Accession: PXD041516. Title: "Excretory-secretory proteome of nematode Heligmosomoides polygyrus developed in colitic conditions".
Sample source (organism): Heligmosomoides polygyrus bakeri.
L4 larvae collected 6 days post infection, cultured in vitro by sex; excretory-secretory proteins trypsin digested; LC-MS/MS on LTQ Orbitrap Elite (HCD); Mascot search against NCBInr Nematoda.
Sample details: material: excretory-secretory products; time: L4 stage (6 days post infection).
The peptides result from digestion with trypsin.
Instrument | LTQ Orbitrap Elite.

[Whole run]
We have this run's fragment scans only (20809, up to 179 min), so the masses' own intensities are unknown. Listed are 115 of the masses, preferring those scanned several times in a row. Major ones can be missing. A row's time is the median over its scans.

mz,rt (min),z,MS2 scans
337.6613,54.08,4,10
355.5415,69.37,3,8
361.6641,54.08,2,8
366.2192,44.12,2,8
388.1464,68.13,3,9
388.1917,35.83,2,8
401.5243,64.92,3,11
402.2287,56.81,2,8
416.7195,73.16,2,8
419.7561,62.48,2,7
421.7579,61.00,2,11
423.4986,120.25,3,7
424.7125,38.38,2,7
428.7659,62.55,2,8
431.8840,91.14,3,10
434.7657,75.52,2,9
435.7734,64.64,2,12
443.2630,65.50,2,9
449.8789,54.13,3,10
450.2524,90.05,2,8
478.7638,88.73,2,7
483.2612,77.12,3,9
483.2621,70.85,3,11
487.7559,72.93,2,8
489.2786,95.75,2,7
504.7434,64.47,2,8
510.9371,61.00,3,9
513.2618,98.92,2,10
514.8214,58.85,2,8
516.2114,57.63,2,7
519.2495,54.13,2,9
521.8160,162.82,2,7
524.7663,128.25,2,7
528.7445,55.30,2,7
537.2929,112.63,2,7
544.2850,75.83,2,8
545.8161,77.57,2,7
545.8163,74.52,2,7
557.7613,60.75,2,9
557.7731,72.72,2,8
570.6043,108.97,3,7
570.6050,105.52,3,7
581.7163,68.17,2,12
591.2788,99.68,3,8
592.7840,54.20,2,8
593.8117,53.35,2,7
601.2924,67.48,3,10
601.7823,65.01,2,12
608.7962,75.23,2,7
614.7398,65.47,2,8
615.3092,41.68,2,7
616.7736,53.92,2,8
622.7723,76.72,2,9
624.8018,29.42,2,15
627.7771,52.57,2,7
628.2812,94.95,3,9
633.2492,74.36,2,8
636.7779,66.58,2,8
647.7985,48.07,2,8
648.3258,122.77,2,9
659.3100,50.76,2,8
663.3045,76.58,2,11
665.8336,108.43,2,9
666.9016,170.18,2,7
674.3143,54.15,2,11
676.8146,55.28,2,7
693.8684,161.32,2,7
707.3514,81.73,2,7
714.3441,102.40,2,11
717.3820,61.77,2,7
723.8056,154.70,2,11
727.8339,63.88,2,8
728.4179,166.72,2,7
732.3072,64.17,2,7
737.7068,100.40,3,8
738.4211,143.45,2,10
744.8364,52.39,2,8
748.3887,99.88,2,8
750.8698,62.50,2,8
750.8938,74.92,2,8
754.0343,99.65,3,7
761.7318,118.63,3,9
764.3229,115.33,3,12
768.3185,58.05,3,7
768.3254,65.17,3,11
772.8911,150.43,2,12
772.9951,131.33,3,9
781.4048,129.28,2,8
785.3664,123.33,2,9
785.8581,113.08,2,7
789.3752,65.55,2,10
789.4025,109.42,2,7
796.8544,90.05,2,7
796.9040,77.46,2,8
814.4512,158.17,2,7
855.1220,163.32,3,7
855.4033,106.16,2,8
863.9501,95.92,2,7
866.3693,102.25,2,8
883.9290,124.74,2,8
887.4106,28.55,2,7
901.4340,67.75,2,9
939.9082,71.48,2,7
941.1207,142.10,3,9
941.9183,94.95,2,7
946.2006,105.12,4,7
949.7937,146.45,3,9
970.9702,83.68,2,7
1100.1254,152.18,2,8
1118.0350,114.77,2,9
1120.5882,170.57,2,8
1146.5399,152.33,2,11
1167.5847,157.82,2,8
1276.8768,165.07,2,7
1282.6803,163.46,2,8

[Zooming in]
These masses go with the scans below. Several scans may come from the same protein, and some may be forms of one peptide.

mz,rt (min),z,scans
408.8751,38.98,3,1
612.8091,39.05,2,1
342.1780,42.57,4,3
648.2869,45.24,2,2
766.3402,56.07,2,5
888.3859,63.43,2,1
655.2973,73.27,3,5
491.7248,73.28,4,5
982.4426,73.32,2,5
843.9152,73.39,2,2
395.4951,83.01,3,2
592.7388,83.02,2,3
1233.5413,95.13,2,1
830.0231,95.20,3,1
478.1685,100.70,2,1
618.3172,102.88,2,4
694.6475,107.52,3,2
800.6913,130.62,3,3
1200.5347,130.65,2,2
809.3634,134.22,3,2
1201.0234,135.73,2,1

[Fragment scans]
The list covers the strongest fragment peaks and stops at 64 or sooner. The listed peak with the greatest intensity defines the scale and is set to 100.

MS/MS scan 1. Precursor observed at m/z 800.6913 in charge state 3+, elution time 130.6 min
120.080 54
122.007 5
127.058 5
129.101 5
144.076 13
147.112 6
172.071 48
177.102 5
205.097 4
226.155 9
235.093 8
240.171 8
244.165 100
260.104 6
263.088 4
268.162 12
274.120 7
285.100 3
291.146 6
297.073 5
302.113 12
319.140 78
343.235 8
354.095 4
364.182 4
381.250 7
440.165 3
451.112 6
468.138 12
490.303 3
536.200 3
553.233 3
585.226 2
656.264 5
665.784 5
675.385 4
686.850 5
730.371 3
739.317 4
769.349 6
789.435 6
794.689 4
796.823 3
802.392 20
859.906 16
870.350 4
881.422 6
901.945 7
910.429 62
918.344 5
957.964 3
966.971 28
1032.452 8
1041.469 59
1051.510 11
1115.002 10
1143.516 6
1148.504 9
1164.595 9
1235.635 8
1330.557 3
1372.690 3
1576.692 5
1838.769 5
Top hit: NGFC[Methylthio]ITDGSSHALC[Methylthio]LNGQFVPK [very high]
From: Sushi domain-containing protein (HPBE_LOCUS13571, A0A183FY74)
Fragment annotation: immonium F at 120.080, y1-H2O at 129.101, a2 at 144.076, y1 at 147.112, b2 at 172.071, internal-GF-CO at 177.102, internal-GF at 205.097, y2-H2O at 226.155, internal-C[Methylthio]I-CO at 235.093, y2 at 244.165, internal-C[Methylthio]I at 263.088, a3 at 291.146, internal-FC[Methylthio] at 297.073, b3-NH3 at 302.113, b3 at 319.140, y3 at 343.235, internal-GFC[Methylthio] at 354.095, b4-NH3 at 451.112, b4 at 468.138, y4 at 490.303, y6 at 675.385, y12++ at 686.850, y13++ at 730.371, y7 at 789.435, parent-H2O+++ at 794.689, y15++ at 802.392, y16++ at 859.906, y17++ at 910.429, y18-H2O++ at 957.964, y18++ at 966.971, y19++ at 1041.469, y9 at 1051.510, y20++ at 1115.002, y21++ at 1143.516, y10 at 1164.595, y11 at 1235.635, y12 at 1372.690

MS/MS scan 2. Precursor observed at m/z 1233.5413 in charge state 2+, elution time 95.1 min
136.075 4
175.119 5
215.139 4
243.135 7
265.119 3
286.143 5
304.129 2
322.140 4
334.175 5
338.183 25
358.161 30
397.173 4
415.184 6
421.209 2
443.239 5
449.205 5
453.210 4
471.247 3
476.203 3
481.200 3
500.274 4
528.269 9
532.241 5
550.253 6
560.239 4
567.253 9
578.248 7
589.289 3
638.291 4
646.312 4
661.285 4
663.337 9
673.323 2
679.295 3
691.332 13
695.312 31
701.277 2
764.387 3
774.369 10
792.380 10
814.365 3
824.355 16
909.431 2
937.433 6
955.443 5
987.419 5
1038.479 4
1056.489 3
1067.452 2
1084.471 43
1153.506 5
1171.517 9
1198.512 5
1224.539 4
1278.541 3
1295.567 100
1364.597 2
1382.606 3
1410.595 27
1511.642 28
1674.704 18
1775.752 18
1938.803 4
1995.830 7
Top hit: LEDLGYTYTDPNPYEGANDYR [very high]
From: Sushi domain-containing protein (HPBE_LOCUS13571, A0A183FY74)
Fragment annotation: immonium Y at 136.075, y1 at 175.119, a2 at 215.139, b2 at 243.135, internal-YT at 265.119, internal-DLG at 286.143, internal-GYT-H2O at 304.129, internal-GYT at 322.140, internal-LGY at 334.175, y2 at 338.183, b3 at 358.161, internal-EDLG at 415.184, internal-DLGY at 449.205, y3 at 453.210, b4 at 471.247, a5 at 500.274, b5 at 528.269, y4 at 567.253, y5 at 638.291, a6 at 663.337, b6-H2O at 673.323, b6 at 691.332, y6 at 695.312, a7 at 764.387, b7-H2O at 774.369, b7 at 792.380, y7 at 824.355, b8-H2O at 937.433, b8 at 955.443, y8 at 987.419, b9-H2O at 1038.479, b9 at 1056.489, y9-NH3 at 1067.452, y9 at 1084.471, b10-H2O at 1153.506, b10 at 1171.517, y10 at 1198.512, parent-H2O++ at 1224.539, y11-NH3 at 1278.541, y11 at 1295.567, b12-H2O at 1364.597, b12 at 1382.606, y12 at 1410.595, y13 at 1511.642, y14 at 1674.704, y15 at 1775.752, y16 at 1938.803, y17 at 1995.830

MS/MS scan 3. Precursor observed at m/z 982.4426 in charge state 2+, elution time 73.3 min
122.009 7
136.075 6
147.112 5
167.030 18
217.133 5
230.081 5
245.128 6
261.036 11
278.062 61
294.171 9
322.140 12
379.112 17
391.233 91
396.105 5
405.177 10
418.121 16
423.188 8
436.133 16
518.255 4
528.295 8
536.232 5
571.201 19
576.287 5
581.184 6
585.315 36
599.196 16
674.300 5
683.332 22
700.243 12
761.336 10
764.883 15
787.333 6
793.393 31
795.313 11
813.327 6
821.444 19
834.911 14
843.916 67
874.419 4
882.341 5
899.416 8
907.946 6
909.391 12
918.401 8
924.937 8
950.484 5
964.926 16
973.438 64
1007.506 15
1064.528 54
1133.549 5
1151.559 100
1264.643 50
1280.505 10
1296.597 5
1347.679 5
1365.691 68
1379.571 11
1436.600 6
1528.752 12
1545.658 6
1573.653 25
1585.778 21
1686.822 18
Top hit: C[Methylthio]QTGYTLSGGEHVGHPFK [very high]
From: Sushi domain-containing protein (HPBE_LOCUS13571, A0A183FY74)
Fragment annotation: a1 at 122.009, immonium Y at 136.075, y1 at 147.112, internal-PF-CO at 217.133, internal-PF at 245.128, b2-NH3 at 261.036, b2 at 278.062, internal-TGY at 322.140, b3 at 379.112, y3 at 391.233, b4-H2O at 418.121, internal-TGYT at 423.188, b4 at 436.133, y4 at 528.295, a5 at 571.201, y11++ at 576.287, b5-H2O at 581.184, y5 at 585.315, b5 at 599.196, b6 at 700.243, y14++ at 764.883, b15++ at 787.333, y15++ at 793.393, b7-H2O at 795.313, b7 at 813.327, y7 at 821.444, y16-H2O++ at 834.911, y16++ at 843.916, b8-H2O at 882.341, y17++ at 907.946, b17++ at 909.391, y8 at 950.484, parent-H2O++ at 973.438, y9 at 1007.506, y10 at 1064.528, y11-H2O at 1133.549, y11 at 1151.559, y12 at 1264.643, b12 at 1280.505, y13-H2O at 1347.679, y13 at 1365.691, b13 at 1379.571, b14 at 1436.600, y14 at 1528.752, a15 at 1545.658, b15 at 1573.653, y15 at 1585.778, y16 at 1686.822

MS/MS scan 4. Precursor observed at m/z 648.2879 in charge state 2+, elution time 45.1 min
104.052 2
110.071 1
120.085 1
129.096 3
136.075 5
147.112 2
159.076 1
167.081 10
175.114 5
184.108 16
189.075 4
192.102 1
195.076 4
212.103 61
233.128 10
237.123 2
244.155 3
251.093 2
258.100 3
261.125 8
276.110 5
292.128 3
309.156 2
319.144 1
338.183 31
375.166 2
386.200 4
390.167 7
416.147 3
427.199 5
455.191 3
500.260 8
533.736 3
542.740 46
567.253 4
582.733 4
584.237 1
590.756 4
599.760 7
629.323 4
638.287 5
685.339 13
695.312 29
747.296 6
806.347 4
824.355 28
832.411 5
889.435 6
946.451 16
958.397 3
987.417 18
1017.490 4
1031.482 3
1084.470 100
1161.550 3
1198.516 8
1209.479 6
Compared with scan 2, this peptide measures about 1170.51 Da lighter. Recurring here: that scan's y2, y4, y5, y6, y7, y8, y9 and y10. Shifted by that mass: that scan's b12 to 212.103 (b2 here).
Top hit: PNPYEGANDYR [very high]
From: Sushi domain-containing protein (HPBE_LOCUS13571, A0A183FY74)
Fragment annotation: immonium Y at 136.075, a2 at 184.108, b2-NH3 at 195.076, b2 at 212.103, internal-PY-CO at 233.128, internal-PY at 261.125, b3-NH3 at 292.128, b3 at 309.156, y2 at 338.183, internal-NPY at 375.166, internal-PYE at 390.167, b4-NH3 at 455.191, y9-H2O++ at 533.736, y9++ at 542.740, y4 at 567.253, b5-NH3 at 584.237, y10-H2O++ at 590.756, y10++ at 599.760, y5 at 638.287, y6 at 695.312, y7-H2O at 806.347, y7 at 824.355, b9 at 958.397, y8 at 987.417, y9 at 1084.470, y10 at 1198.516

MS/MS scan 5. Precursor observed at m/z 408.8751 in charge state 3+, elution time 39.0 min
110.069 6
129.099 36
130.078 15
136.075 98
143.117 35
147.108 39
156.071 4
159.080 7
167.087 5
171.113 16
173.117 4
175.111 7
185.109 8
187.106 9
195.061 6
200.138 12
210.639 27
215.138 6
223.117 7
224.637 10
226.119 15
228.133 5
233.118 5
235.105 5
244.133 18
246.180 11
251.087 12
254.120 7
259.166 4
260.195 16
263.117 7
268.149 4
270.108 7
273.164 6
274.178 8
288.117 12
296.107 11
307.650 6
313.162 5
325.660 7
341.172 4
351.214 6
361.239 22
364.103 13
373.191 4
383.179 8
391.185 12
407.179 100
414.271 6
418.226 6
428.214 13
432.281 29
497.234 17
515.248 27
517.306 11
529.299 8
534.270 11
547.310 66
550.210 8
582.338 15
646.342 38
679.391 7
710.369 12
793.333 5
Top hit: DKPSSYDATLK [very high]
From: Sushi domain-containing protein (HPBE_LOCUS13571, A0A183FY74)
Fragment annotation: immonium Y at 136.075, b2-H2O at 226.119, b2 at 244.133, y2 at 260.195, internal-DAT-H2O at 270.108, internal-DAT at 288.117, y3 at 361.239, y4-H2O at 414.271, b4 at 428.214, y4 at 432.281, b5-H2O at 497.234, b5 at 515.248, y5-H2O at 529.299, y5 at 547.310, internal-PSSYD at 550.210, y6 at 710.369, b7 at 793.333

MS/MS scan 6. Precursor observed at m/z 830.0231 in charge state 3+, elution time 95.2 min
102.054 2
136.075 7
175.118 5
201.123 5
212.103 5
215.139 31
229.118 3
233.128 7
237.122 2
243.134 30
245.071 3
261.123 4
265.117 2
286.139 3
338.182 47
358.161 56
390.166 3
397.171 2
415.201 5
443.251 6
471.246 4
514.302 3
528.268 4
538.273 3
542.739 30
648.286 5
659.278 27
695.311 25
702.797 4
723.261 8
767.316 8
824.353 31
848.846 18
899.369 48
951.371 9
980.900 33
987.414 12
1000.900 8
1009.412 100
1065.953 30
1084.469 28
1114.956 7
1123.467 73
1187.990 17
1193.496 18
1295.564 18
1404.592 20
Relative to scan 2, the neutral mass is about 21.98 Da heavier. Shared peaks include that scan's b5, y1, y2, y6, y7, y8, y9 and y11. Shifted by that mass: that scan's b10 to 1193.496, b12 to 1404.592.
Top hit: LEDLGYTYTDPNPYEGANDYR and a sodium ion in place of a proton (+21.982 Da), position not fixed by the fragments [high]
From: Sushi domain-containing protein (HPBE_LOCUS13571, A0A183FY74)
Fragment annotation: immonium E at 102.054, immonium Y at 136.075, y1 at 175.118, internal-DL-CO at 201.123, internal-PN at 212.103, a2 at 215.139, internal-DL at 229.118, internal-PY-CO at 233.128, internal-YT-CO at 237.122, b2 at 243.134, internal-PY at 261.123, internal-YT at 265.117, internal-DLG at 286.139, y2 at 338.182, b3 at 358.161, internal-PYE at 390.166, a4 at 443.251, b4 at 471.246, b5 at 528.268, y9++ at 542.739, y11++ at 648.286, y6 at 695.311, y13++ at 767.316, y7 at 824.353, y14++ at 848.846, y15++ at 899.369, y16++ at 980.900, y8 at 987.414, y17-NH3++ at 1000.900, y17++ at 1009.412, y18++ at 1065.953, y9 at 1084.469, y19-NH3++ at 1114.956, y19++ at 1123.467, y20++ at 1187.990, b10 at 1193.496, y11 at 1295.564, b12 at 1404.592

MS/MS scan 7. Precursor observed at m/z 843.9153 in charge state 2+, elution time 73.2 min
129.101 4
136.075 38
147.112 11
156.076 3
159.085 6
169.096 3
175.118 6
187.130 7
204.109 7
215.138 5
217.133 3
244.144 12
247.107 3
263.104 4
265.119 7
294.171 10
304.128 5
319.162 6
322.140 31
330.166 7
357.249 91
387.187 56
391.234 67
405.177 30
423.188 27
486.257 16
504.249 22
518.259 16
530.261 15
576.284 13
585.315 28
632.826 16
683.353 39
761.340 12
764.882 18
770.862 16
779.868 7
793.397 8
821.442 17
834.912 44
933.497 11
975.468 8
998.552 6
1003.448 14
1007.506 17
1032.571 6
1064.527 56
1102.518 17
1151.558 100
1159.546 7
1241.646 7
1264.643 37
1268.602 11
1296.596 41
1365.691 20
Against scan 3, the neutral mass is about 277.05 Da lighter. The peaks in common include that scan's y9, y10, y11, y11++, y12, y13, y14++ and y15++. Moved by the same mass: that scan's b5 to 322.140 (b3 here), b6 to 423.188 (b4 here), b12 to 1003.448 (b10 here), b13 to 1102.518 (b11 here), b14 to 1159.546 (b12 here).
Top hit: TGYTLSGGEHVGHPFK [very high]
From: Sushi domain-containing protein (HPBE_LOCUS13571, A0A183FY74)
Fragment annotation: y1-H2O at 129.101, immonium Y at 136.075, y1 at 147.112, internal-TL at 215.138, internal-YT-H2O at 247.107, internal-YT at 265.119, b3-H2O at 304.128, b3 at 322.140, y3 at 391.234, b4-H2O at 405.177, b4 at 423.188, b5-H2O at 518.259, y11++ at 576.284, y5 at 585.315, y12++ at 632.826, y13++ at 683.353, y14++ at 764.882, b15++ at 770.862, y15++ at 793.397, y7 at 821.442, parent-H2O++ at 834.912, b10 at 1003.448, y9 at 1007.506, y10 at 1064.527, b11 at 1102.518, y11 at 1151.558, b12 at 1159.546, y12 at 1264.643, a13 at 1268.602, b13 at 1296.596, y13 at 1365.691

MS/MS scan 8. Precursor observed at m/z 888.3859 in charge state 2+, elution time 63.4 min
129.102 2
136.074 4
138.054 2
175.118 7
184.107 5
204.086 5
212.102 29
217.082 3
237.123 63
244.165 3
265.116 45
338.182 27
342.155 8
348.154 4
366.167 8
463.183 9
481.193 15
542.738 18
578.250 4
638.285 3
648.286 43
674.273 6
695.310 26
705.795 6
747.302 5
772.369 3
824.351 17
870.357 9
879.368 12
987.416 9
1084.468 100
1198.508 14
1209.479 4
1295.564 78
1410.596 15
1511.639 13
Relative to scan 4, this peptide measures about 480.20 Da heavier. Shared peaks include that scan's y2, y5, y6, y7, y8, y9, y9++ and y10.
Top hit: TYTDPNPYEGANDYR [high]
From: Sushi domain-containing protein (HPBE_LOCUS13571, A0A183FY74)
Fragment annotation: immonium Y at 136.074, y1 at 175.118, internal-PN-CO at 184.107, internal-PN at 212.102, internal-TD at 217.082, a2 at 237.123, b2 at 265.116, y2 at 338.182, b3-H2O at 348.154, b3 at 366.167, b4-H2O at 463.183, b4 at 481.193, y9++ at 542.738, b5 at 578.250, y5 at 638.285, y11++ at 648.286, b6-H2O at 674.273, y6 at 695.310, y12++ at 705.795, y7 at 824.351, parent-H2O++ at 879.368, y8 at 987.416, y9 at 1084.468, y10 at 1198.508, y11 at 1295.564, y12 at 1410.596, y13 at 1511.639

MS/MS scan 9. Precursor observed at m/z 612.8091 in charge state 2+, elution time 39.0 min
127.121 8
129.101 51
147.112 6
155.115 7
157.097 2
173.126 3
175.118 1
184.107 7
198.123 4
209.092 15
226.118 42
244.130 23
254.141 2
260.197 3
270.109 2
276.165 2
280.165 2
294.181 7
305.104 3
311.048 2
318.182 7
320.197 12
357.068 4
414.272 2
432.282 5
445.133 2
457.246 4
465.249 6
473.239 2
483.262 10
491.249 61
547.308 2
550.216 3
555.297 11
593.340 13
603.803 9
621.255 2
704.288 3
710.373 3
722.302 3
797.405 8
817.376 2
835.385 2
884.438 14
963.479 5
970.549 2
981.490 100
The same neutral mass as scan 5, in a different charge state and at about the same time. The peaks in common include scan 5's b2, y2, y4, y5 and y6.
Top hit: DKPSSYDATLK [very high]
From: Sushi domain-containing protein (HPBE_LOCUS13571, A0A183FY74)
Fragment annotation: y1-H2O at 129.101, y1 at 147.112, b2-H2O at 226.118, b2 at 244.130, y2 at 260.197, y4-H2O at 414.272, y4 at 432.282, y9++ at 491.249, y5 at 547.308, internal-PSSYD at 550.216, y10++ at 555.297, parent-H2O++ at 603.803, internal-PSSYDA at 621.255, y6 at 710.373, y7 at 797.405, y8 at 884.438, y9-H2O at 963.479, y9 at 981.490

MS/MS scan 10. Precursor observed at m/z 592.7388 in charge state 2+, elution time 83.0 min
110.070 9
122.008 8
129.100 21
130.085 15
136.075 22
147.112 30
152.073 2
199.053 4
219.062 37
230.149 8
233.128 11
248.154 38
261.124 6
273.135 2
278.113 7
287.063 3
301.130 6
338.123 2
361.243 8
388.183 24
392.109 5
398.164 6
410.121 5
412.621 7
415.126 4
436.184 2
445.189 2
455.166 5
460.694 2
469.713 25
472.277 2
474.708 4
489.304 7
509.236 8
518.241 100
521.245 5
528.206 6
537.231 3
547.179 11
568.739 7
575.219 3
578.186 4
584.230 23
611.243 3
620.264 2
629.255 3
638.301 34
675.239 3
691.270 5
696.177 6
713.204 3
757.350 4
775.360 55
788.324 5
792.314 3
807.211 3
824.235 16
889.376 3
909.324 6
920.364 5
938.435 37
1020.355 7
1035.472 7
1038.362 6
Top hit: C[Methylthio]PYHC[Methylthio]QLTK [very high]
From: Sushi domain-containing protein (HPBE_LOCUS13571, A0A183FY74)
Fragment annotation: immonium H at 110.070, a1 at 122.008, y1-NH3 at 130.085, immonium Y at 136.075, y1 at 147.112, a2 at 219.062, y2-H2O at 230.149, internal-PY-CO at 233.128, internal-PY at 261.124, internal-YH-CO at 273.135, internal-HC[Methylthio] at 287.063, internal-YH at 301.130, y3 at 361.243, y6++ at 388.183, b3-H2O at 392.109, b3 at 410.121, b6++ at 412.621, y7++ at 469.713, y4-NH3 at 472.277, y4 at 489.304, y8-H2O++ at 509.236, y8++ at 518.241, internal-HC[Methylthio]QL at 528.206, b4 at 547.179, internal-YHC[Methylthio]Q at 578.186, parent-NH3++ at 584.230, y5 at 638.301, internal-PYHC[Methylthio]Q at 675.239, b5 at 696.177, y6-H2O at 757.350, y6 at 775.360, internal-PYHC[Methylthio]QL at 788.324, b6-NH3 at 807.211, b6 at 824.235, b8-H2O at 1020.355, y8 at 1035.472, b8 at 1038.362

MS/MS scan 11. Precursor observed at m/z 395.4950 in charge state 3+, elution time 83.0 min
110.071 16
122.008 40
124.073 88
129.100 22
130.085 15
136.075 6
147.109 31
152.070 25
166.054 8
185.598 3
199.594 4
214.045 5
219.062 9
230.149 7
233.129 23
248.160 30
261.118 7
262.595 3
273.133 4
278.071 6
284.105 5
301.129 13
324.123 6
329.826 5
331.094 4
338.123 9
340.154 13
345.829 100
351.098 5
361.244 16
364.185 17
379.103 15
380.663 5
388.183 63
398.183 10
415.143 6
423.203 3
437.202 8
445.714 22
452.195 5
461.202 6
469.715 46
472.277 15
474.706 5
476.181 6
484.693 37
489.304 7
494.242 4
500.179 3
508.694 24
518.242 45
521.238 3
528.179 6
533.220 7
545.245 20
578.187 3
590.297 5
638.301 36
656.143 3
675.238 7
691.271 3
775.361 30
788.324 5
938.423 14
Same neutral mass as scan 10, at another charge and at about the same time. Recurring here: that scan's y3, y4, y5, y6, y6++, y7++ and y8++.
Top hit: C[Methylthio]PYHC[Methylthio]QLTK [very high]
From: Sushi domain-containing protein (HPBE_LOCUS13571, A0A183FY74)
Fragment annotation: immonium H at 110.071, a1 at 122.008, y1-NH3 at 130.085, immonium Y at 136.075, a2 at 219.062, y2-H2O at 230.149, y2 at 248.160, y8+++ at 345.829, y3 at 361.244, y6++ at 388.183, internal-PYH at 398.183, y7-NH3++ at 461.202, y7++ at 469.715, y4-NH3 at 472.277, y4 at 489.304, y8++ at 518.242, internal-YHC[Methylthio]Q at 578.187, y5 at 638.301, internal-PYHC[Methylthio]Q at 675.238, y6 at 775.361, internal-PYHC[Methylthio]QL at 788.324, y7 at 938.423

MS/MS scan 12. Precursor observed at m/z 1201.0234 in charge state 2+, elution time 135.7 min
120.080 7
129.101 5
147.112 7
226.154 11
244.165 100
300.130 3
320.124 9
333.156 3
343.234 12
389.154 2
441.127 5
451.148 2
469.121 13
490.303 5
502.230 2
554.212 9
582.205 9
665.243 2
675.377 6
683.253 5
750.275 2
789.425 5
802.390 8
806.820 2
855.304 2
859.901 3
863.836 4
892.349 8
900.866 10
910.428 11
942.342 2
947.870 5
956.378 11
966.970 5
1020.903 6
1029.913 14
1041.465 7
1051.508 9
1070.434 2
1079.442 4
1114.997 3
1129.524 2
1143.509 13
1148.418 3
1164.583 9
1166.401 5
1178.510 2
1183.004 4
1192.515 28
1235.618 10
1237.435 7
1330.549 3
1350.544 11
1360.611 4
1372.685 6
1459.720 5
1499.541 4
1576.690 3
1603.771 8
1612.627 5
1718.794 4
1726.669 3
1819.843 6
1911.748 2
Compared with scan 1, this peptide measures about 0.98 Da heavier. The peaks in common include scan 1's y12, y15++, y16++, y17++, y18++, y19++, y20++ and y21++. Moved by the same mass: scan 1's b3 to 320.124, b4 to 469.121.
Top hit: N[Deamidated]GFC[Methylthio]ITDGSSHALC[Methylthio]LNGQFVPK [very high]
From: Sushi domain-containing protein (HPBE_LOCUS13571, A0A183FY74)
Fragment annotation: immonium F at 120.080, y1-H2O at 129.101, y1 at 147.112, y2-H2O at 226.154, y2 at 244.165, internal-NGQ at 300.130, b3 at 320.124, internal-GQF at 333.156, y3 at 343.234, a4 at 441.127, b4 at 469.121, y4 at 490.303, a5 at 554.212, b5 at 582.205, b6-H2O at 665.243, y6 at 675.377, b6 at 683.253, b14++ at 750.275, y7 at 789.425, y15++ at 802.390, b15++ at 806.820, b8 at 855.304, y16++ at 859.901, b16++ at 863.836, b17++ at 892.349, y17++ at 910.428, b9 at 942.342, b18-NH3++ at 947.870, b18++ at 956.378, y18++ at 966.970, b19-H2O++ at 1020.903, b19++ at 1029.913, y19++ at 1041.465, y9 at 1051.508, b20-H2O++ at 1070.434, b20++ at 1079.442, y20++ at 1114.997, y21++ at 1143.509, b11-H2O at 1148.418, y10 at 1164.583, parent-NH3++ at 1192.515, y11 at 1235.618, b13 at 1350.544, y12 at 1372.685, y13 at 1459.720, b14 at 1499.541, y15 at 1603.771, b15 at 1612.627, y16 at 1718.794, b16 at 1726.669, y17 at 1819.843, b18 at 1911.748

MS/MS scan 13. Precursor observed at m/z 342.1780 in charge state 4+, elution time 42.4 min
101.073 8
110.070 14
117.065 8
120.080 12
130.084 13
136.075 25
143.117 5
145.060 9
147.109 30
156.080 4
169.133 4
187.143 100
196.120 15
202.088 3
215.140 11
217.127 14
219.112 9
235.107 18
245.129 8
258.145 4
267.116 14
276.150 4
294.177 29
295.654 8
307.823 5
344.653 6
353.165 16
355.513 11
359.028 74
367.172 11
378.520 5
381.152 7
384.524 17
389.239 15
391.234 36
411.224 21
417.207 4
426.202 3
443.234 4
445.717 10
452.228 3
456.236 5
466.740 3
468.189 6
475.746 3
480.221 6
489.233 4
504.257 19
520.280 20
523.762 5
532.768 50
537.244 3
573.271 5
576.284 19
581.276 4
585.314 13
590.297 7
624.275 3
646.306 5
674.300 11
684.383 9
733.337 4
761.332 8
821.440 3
Compared with scan 7, this peptide measures about 321.13 Da lighter. The peaks in common include scan 7's y3, y5, y7 and y11++.
Top hit: TLSGGEHVGHPFK [very high]
From: Sushi domain-containing protein (HPBE_LOCUS13571, A0A183FY74)
Fragment annotation: immonium H at 110.070, internal-SG-CO at 117.065, immonium F at 120.080, y1-NH3 at 130.084, internal-SG at 145.060, a2 at 187.143, y3++ at 196.120, b2 at 215.140, internal-PF at 245.129, internal-LSG at 258.145, y2 at 294.177, y10+++ at 355.513, internal-GGEH at 381.152, y11+++ at 384.524, y3 at 391.234, y7++ at 411.224, y8-H2O++ at 466.740, y8++ at 475.746, y9++ at 504.257, y10-H2O++ at 523.762, y10++ at 532.768, y11++ at 576.284, y5 at 585.314, y6 at 684.383, y7 at 821.440

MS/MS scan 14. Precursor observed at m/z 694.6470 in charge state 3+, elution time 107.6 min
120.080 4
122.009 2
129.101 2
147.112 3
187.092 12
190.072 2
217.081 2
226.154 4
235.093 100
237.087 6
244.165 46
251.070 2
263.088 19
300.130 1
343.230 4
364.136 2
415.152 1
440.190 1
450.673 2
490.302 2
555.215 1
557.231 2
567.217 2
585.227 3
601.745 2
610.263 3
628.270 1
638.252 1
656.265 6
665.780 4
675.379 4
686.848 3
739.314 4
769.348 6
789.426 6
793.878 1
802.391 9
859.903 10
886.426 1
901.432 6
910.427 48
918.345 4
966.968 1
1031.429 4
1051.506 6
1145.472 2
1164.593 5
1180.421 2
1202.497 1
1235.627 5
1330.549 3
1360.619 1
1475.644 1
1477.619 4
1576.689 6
Against scan 1, the neutral mass is about 318.13 Da lighter. The peaks in common include scan 1's y9, y10, y11, y12++, y15++, y16++, y17++ and y18++.
Top hit: C[Methylthio]ITDGSSHALC[Methylthio]LNGQFVPK [very high]
From: Sushi domain-containing protein (HPBE_LOCUS13571, A0A183FY74)
Fragment annotation: immonium F at 120.080, a1 at 122.009, y1-H2O at 129.101, y1 at 147.112, internal-TD at 217.081, y2-H2O at 226.154, a2 at 235.093, y2 at 244.165, b2 at 263.088, internal-NGQ at 300.130, y3 at 343.230, b3 at 364.136, b8-H2O++ at 415.152, b9-H2O++ at 450.673, y4 at 490.302, b12-H2O++ at 638.252, y6 at 675.379, y12++ at 686.848, y7 at 789.426, y15-NH3++ at 793.878, y15++ at 802.391, y16++ at 859.903, y17++ at 910.427, b9 at 918.345, y18++ at 966.968, b10 at 1031.429, y9 at 1051.506, y10 at 1164.593, b11 at 1180.421, y11 at 1235.627

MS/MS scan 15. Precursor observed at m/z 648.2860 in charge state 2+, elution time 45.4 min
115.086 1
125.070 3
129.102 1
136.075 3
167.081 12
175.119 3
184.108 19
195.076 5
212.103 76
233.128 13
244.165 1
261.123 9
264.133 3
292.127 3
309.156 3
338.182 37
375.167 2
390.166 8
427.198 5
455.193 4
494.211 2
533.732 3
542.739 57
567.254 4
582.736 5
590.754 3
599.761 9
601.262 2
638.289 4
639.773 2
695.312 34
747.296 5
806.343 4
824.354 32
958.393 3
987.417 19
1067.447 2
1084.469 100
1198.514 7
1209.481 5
The same precursor as scan 4 and at about the same time. The peaks in common include that scan's y5, y6, y7, y8, y9, y9++, y10 and y10++.
Top hit: PNPYEGANDYR [very high]
From: Sushi domain-containing protein (HPBE_LOCUS13571, A0A183FY74)
Fragment annotation: immonium Y at 136.075, y1 at 175.119, a2 at 184.108, b2-NH3 at 195.076, b2 at 212.103, internal-PY-CO at 233.128, internal-PY at 261.123, b3-NH3 at 292.127, b3 at 309.156, y2 at 338.182, internal-NPY at 375.167, internal-PYE at 390.166, b4-NH3 at 455.193, y8++ at 494.211, y9-H2O++ at 533.732, y9++ at 542.739, y4 at 567.254, y10-H2O++ at 590.754, y10++ at 599.761, b5 at 601.262, y5 at 638.289, parent-NH3++ at 639.773, y6 at 695.312, y7-H2O at 806.343, y7 at 824.354, b9 at 958.393, y8 at 987.417, y9-NH3 at 1067.447, y9 at 1084.469, y10 at 1198.514

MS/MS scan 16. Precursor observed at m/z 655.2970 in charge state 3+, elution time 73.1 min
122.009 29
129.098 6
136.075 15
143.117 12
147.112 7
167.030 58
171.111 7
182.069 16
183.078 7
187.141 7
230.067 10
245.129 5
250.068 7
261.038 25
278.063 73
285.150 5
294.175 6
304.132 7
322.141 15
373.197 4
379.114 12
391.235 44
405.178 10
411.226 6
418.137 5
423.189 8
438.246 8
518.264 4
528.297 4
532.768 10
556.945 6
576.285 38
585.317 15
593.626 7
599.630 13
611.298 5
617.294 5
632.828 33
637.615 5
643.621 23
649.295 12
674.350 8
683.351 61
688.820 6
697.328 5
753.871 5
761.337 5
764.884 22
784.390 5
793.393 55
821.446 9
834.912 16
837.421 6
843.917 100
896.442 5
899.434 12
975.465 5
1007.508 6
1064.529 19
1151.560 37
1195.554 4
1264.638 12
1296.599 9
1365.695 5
The same neutral mass as scan 3, at another charge and at about the same time. Shared peaks include that scan's y10, y11, y11++, y12, y13, y14++, y15++ and y16++.
Top hit: C[Methylthio]QTGYTLSGGEHVGHPFK [very high]
From: Sushi domain-containing protein (HPBE_LOCUS13571, A0A183FY74)
Fragment annotation: a1 at 122.009, immonium Y at 136.075, y1 at 147.112, internal-PF at 245.129, a2 at 250.068, b2-NH3 at 261.038, b2 at 278.063, internal-TGY-H2O at 304.132, internal-TGY at 322.141, b3 at 379.114, y3 at 391.235, y7++ at 411.226, internal-TGYT at 423.189, y4 at 528.297, y10++ at 532.768, y11++ at 576.285, y5 at 585.317, y12++ at 632.828, parent-H2O+++ at 649.295, y13-H2O++ at 674.350, y13++ at 683.351, y14++ at 764.884, y15-H2O++ at 784.390, y15++ at 793.393, y7 at 821.446, y16-H2O++ at 834.912, y16++ at 843.917, y17-NH3++ at 899.434, y9 at 1007.508, y10 at 1064.529, y11 at 1151.560, y12 at 1264.638, y13 at 1365.695

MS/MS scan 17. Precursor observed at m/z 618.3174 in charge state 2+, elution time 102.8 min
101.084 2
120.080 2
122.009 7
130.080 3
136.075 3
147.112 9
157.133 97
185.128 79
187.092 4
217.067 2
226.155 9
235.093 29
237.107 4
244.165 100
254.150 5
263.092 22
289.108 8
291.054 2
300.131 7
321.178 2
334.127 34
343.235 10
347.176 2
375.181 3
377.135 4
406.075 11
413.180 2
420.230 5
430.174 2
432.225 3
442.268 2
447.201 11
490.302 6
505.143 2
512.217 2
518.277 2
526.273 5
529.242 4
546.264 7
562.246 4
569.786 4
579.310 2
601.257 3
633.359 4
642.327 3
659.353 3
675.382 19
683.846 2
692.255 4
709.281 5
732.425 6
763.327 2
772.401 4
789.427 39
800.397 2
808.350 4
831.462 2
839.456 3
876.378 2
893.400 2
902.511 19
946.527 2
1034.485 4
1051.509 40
Against scan 14, this peptide measures about 846.30 Da lighter. Shared peaks include that scan's y1, y2, y3, y4, y6, y7 and y9. Shifted by that mass: that scan's b10 to 185.128 (b2 here), b11 to 334.127 (b3 here).
Top hit: ALC[Methylthio]LNGQFVPK [very high]
From: Sushi domain-containing protein (HPBE_LOCUS13571, A0A183FY74)
Fragment annotation: immonium F at 120.080, y1 at 147.112, a2 at 157.133, b2 at 185.128, y2-H2O at 226.155, y2 at 244.165, internal-NGQ at 300.131, b3 at 334.127, y3 at 343.235, internal-GQFV at 432.225, internal-NGQF at 447.201, y4 at 490.302, b6-NH3 at 601.257, y6 at 675.382, y7-NH3 at 772.401, y7 at 789.427, b8-NH3 at 876.378, b8 at 893.400, y8 at 902.511, y9-NH3 at 1034.485, y9 at 1051.509

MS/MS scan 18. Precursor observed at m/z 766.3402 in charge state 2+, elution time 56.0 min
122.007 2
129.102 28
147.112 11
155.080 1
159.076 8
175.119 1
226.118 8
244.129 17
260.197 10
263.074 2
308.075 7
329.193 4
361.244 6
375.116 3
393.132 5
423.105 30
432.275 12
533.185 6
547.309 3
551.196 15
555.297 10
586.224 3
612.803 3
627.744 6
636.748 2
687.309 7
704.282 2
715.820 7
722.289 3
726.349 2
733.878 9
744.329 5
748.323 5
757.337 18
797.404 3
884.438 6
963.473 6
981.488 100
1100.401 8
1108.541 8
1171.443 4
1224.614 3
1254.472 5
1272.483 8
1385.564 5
Relative to scan 9, the neutral mass is about 307.06 Da heavier. The peaks in common include that scan's y1, y2, y5, y7, y8, y9 and y10++. Moved by the same mass: that scan's b2 to 551.196 (b5 here).
Top hit: TGC[Methylthio]DKPSSYDATLK [very high]
From: Sushi domain-containing protein (HPBE_LOCUS13571, A0A183FY74)
Fragment annotation: y1-H2O at 129.102, y1 at 147.112, b2 at 159.076, internal-DK at 244.129, y2 at 260.197, b3 at 308.075, y3 at 361.244, b4 at 423.105, b5-H2O at 533.185, y5 at 547.309, b5 at 551.196, y10++ at 555.297, b11++ at 586.224, y11++ at 612.803, b12-H2O++ at 627.744, b12++ at 636.748, y12++ at 687.309, y13++ at 715.820, parent-H2O++ at 757.337, y7 at 797.404, y8 at 884.438, y9-H2O at 963.473, y9 at 981.488, b10 at 1100.401, b11 at 1171.443, y11 at 1224.614, b12-H2O at 1254.472, b12 at 1272.483, b13 at 1385.564

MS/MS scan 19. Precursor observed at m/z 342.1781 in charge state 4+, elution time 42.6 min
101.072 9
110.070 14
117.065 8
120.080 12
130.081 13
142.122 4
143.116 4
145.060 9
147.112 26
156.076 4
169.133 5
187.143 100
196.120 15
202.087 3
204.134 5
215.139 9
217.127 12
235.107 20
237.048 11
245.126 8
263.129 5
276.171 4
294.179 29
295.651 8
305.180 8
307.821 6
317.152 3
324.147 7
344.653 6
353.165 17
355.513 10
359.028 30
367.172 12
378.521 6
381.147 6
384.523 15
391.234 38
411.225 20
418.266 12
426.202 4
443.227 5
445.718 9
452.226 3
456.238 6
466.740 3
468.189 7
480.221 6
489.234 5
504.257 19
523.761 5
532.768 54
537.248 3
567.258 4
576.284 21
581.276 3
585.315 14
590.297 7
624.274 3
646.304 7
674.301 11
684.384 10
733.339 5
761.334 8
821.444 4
The same precursor as scan 13 and at about the same time. Recurring here: that scan's y6, y7, y7++, y9++, y10++, y10+++, y11++ and y11+++.
Top hit: TLSGGEHVGHPFK [very high]
From: Sushi domain-containing protein (HPBE_LOCUS13571, A0A183FY74)
Fragment annotation: immonium H at 110.070, internal-SG-CO at 117.065, immonium F at 120.080, internal-SG at 145.060, y1 at 147.112, a2 at 187.143, y3++ at 196.120, b2 at 215.139, internal-PF at 245.126, y2-H2O at 276.171, y2 at 294.179, y10+++ at 355.513, y11+++ at 384.523, y3 at 391.234, y7++ at 411.225, y8-H2O++ at 466.740, y9++ at 504.257, y10-H2O++ at 523.761, y10++ at 532.768, y11++ at 576.284, y5 at 585.315, y6 at 684.384, y7 at 821.444

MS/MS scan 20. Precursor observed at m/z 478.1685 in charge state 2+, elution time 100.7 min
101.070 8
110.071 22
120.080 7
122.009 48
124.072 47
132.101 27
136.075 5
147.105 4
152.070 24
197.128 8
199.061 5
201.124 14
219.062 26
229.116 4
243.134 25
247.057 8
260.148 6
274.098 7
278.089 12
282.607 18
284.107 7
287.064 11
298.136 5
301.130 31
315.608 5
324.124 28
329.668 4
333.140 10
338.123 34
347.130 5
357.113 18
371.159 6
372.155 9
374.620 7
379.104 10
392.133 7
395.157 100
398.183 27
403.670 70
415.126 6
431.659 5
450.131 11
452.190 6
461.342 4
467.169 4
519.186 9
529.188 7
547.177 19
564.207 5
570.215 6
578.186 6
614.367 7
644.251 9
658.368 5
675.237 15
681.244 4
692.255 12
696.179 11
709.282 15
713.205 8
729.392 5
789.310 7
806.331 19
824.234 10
Against scan 10, this peptide measures about 229.14 Da lighter. Shared peaks include that scan's b4, b5 and b6. Moved by the same mass, divided by the ion's charge: scan 10's y3 to 132.101 (y1 here), y8 to 806.331 (y6 here), y8++ to 403.670 (y6++ here).
Top hit: C[Methylthio]PYHC[Methylthio]QL [high]
From: Sushi domain-containing protein (HPBE_LOCUS13571, A0A183FY74)
Fragment annotation: immonium Q at 101.070, immonium H at 110.071, a1 at 122.009, y1 at 132.101, immonium Y at 136.075, a2 at 219.062, y2-NH3 at 243.134, b2 at 247.057, b4++ at 274.098, internal-HC[Methylthio] at 287.064, internal-YH at 301.130, y3-NH3 at 392.133, y6-NH3++ at 395.157, internal-PYH at 398.183, y6++ at 403.670, a4 at 519.186, y4-NH3 at 529.188, b4 at 547.177, internal-YHC[Methylthio]Q at 578.186, internal-PYHC[Methylthio]Q at 675.237, y5-NH3 at 692.255, b5 at 696.179, y5 at 709.282, y6-NH3 at 789.310, y6 at 806.331, b6 at 824.234

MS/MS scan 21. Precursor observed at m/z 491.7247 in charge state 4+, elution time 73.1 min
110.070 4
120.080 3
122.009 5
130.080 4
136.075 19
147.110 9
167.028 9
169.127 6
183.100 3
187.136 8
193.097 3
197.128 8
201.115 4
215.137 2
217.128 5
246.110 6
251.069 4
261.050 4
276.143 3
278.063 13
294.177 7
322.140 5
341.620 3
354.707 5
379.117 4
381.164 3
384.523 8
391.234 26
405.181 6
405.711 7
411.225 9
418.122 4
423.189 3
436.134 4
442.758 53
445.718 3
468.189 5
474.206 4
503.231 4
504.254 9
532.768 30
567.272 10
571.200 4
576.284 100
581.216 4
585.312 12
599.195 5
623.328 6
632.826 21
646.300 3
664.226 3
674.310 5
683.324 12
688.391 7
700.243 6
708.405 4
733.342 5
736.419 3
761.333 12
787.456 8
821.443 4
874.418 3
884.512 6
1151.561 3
The same neutral mass as scan 16, in a different charge state and at about the same time. The peaks in common include scan 16's y3, y5, y7, y7++, y10++, y11, y11++ and y12++.
Top hit: C[Methylthio]QTGYTLSGGEHVGHPFK [very high]
From: Sushi domain-containing protein (HPBE_LOCUS13571, A0A183FY74)
Fragment annotation: immonium H at 110.070, immonium F at 120.080, a1 at 122.009, immonium Y at 136.075, y1 at 147.110, b2 at 278.063, y2 at 294.177, internal-TGY at 322.140, y11+++ at 384.523, y3 at 391.234, y7++ at 411.225, b4-H2O at 418.122, internal-TGYT at 423.189, b4 at 436.134, y9++ at 504.254, y10++ at 532.768, y11-H2O++ at 567.272, a5 at 571.200, y11++ at 576.284, y5 at 585.312, b5 at 599.195, y12++ at 632.826, b6 at 700.243, y7 at 821.443, y11 at 1151.561

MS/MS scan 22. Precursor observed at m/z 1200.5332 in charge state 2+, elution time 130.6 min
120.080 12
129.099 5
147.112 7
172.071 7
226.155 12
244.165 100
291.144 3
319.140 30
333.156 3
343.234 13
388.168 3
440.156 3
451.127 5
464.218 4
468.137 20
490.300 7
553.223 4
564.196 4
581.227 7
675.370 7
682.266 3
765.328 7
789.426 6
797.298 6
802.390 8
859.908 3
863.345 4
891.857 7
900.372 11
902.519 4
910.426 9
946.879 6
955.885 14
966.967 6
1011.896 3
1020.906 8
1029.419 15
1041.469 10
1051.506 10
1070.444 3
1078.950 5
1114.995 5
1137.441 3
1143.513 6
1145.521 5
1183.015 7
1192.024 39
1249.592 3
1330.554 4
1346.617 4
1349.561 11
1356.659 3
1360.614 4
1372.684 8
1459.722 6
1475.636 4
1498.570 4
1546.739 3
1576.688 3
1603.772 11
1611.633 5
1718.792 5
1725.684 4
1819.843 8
Same neutral mass as scan 1, in a different charge state and at about the same time. The peaks in common include that scan's y12, y15++, y16++, y17++, y18++, y19++, y20++ and y21++.
Top hit: NGFC[Methylthio]ITDGSSHALC[Methylthio]LNGQFVPK [very high]
From: Sushi domain-containing protein (HPBE_LOCUS13571, A0A183FY74)
Fragment annotation: immonium F at 120.080, y1 at 147.112, b2 at 172.071, y2-H2O at 226.155, y2 at 244.165, a3 at 291.144, b3 at 319.140, internal-GQF at 333.156, y3 at 343.234, b4 at 468.137, y4 at 490.300, a5 at 553.223, b5-NH3 at 564.196, b5 at 581.227, b6 at 682.266, y7 at 789.426, b7 at 797.298, y15++ at 802.390, y16++ at 859.908, b16++ at 863.345, b17++ at 891.857, y8 at 902.519, y17++ at 910.426, b18-H2O++ at 946.879, b18++ at 955.885, y18++ at 966.967, b19-NH3++ at 1020.906, b19++ at 1029.419, y19++ at 1041.469, y9 at 1051.506, b20-NH3++ at 1070.444, b20++ at 1078.950, y20++ at 1114.995, y21++ at 1143.513, parent-NH3++ at 1192.024, b13 at 1349.561, y12 at 1372.684, y13 at 1459.722, b14 at 1498.570, y14 at 1546.739, y15 at 1603.772, b15 at 1611.633, y16 at 1718.792, b16 at 1725.684, y17 at 1819.843

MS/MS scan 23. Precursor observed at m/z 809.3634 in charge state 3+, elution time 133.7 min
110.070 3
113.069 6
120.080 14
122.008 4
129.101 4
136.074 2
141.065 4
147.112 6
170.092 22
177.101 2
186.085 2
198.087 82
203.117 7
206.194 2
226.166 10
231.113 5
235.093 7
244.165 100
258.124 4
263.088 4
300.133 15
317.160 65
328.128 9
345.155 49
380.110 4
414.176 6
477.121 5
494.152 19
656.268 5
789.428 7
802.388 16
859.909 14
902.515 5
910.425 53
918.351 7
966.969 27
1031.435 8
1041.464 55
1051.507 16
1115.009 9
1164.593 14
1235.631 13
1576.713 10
Compared with scan 1, the neutral mass is about 26.02 Da heavier. Recurring here: that scan's y10, y11, y15++, y16++, y17++, y18++, y19++ and y20++. Shifted by that mass: that scan's b2 to 198.087, b3 to 345.155, b4 to 494.152.
Top hit: [Delta:H(2)C(2)]-NGFC[Methylthio]ITDGSSHALC[Methylthio]LNGQFVPK [high]
From: Sushi domain-containing protein (HPBE_LOCUS13571, A0A183FY74)
Fragment annotation: immonium H at 110.070, a1 at 113.069, immonium F at 120.080, y1-H2O at 129.101, b1 at 141.065, y1 at 147.112, a2 at 170.092, internal-GQ at 186.085, b2 at 198.087, internal-C[Methylthio]I-CO at 235.093, y2 at 244.165, internal-C[Methylthio]I at 263.088, a3 at 317.160, b3-NH3 at 328.128, b3 at 345.155, b4-NH3 at 477.121, b4 at 494.152, y7 at 789.428, y15++ at 802.388, y16++ at 859.909, y8 at 902.515, y17++ at 910.425, y18++ at 966.969, y19++ at 1041.464, y9 at 1051.507, y20++ at 1115.009, y10 at 1164.593, y11 at 1235.631

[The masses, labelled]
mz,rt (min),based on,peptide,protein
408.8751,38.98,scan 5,DKPSSYDATLK,Sushi domain-containing protein (A0A183FY74)
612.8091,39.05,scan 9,DKPSSYDATLK,Sushi domain-containing protein (A0A183FY74)
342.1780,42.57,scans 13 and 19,TLSGGEHVGHPFK,Sushi domain-containing protein (A0A183FY74)
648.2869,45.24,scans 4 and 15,PNPYEGANDYR,Sushi domain-containing protein (A0A183FY74)
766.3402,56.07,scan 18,TGC[Methylthio]DKPSSYDATLK,Sushi domain-containing protein (A0A183FY74)
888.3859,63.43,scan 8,TYTDPNPYEGANDYR,Sushi domain-containing protein (A0A183FY74)
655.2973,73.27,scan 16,C[Methylthio]QTGYTLSGGEHVGHPFK,Sushi domain-containing protein (A0A183FY74)
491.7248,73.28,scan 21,C[Methylthio]QTGYTLSGGEHVGHPFK,Sushi domain-containing protein (A0A183FY74)
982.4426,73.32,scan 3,C[Methylthio]QTGYTLSGGEHVGHPFK,Sushi domain-containing protein (A0A183FY74)
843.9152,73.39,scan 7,TGYTLSGGEHVGHPFK,Sushi domain-containing protein (A0A183FY74)
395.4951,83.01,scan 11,C[Methylthio]PYHC[Methylthio]QLTK,Sushi domain-containing protein (A0A183FY74)
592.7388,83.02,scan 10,C[Methylthio]PYHC[Methylthio]QLTK,Sushi domain-containing protein (A0A183FY74)
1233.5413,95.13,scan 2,LEDLGYTYTDPNPYEGANDYR,Sushi domain-containing protein (A0A183FY74)
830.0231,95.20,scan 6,"LEDLGYTYTDPNPYEGANDYR plus a sodium ion in place of a proton (+21.982 Da), site not determined",Sushi domain-containing protein (A0A183FY74)
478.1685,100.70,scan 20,C[Methylthio]PYHC[Methylthio]QL,Sushi domain-containing protein (A0A183FY74)
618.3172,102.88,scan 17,ALC[Methylthio]LNGQFVPK,Sushi domain-containing protein (A0A183FY74)
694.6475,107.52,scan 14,C[Methylthio]ITDGSSHALC[Methylthio]LNGQFVPK,Sushi domain-containing protein (A0A183FY74)
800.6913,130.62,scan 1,NGFC[Methylthio]ITDGSSHALC[Methylthio]LNGQFVPK,Sushi domain-containing protein (A0A183FY74)
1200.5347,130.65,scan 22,NGFC[Methylthio]ITDGSSHALC[Methylthio]LNGQFVPK,Sushi domain-containing protein (A0A183FY74)
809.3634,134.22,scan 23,[Delta:H(2)C(2)]-NGFC[Methylthio]ITDGSSHALC[Methylthio]LNGQFVPK,Sushi domain-containing protein (A0A183FY74)
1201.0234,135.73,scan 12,N[Deamidated]GFC[Methylthio]ITDGSSHALC[Methylthio]LNGQFVPK,Sushi domain-containing protein (A0A183FY74)

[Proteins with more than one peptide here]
- Scans 1, 2, 3, 4, 5, 6, 7, 8, 9, 10, 11, 12, 13, 14, 15, 16, 17, 18, 19, 20, 21, 22 and 23: 13 peptides of Sushi domain-containing protein (HPBE_LOCUS13571, A0A183FY74). These scans cover residues 17-30, 52-73, 77-106 and 116-133 of its 150 residues.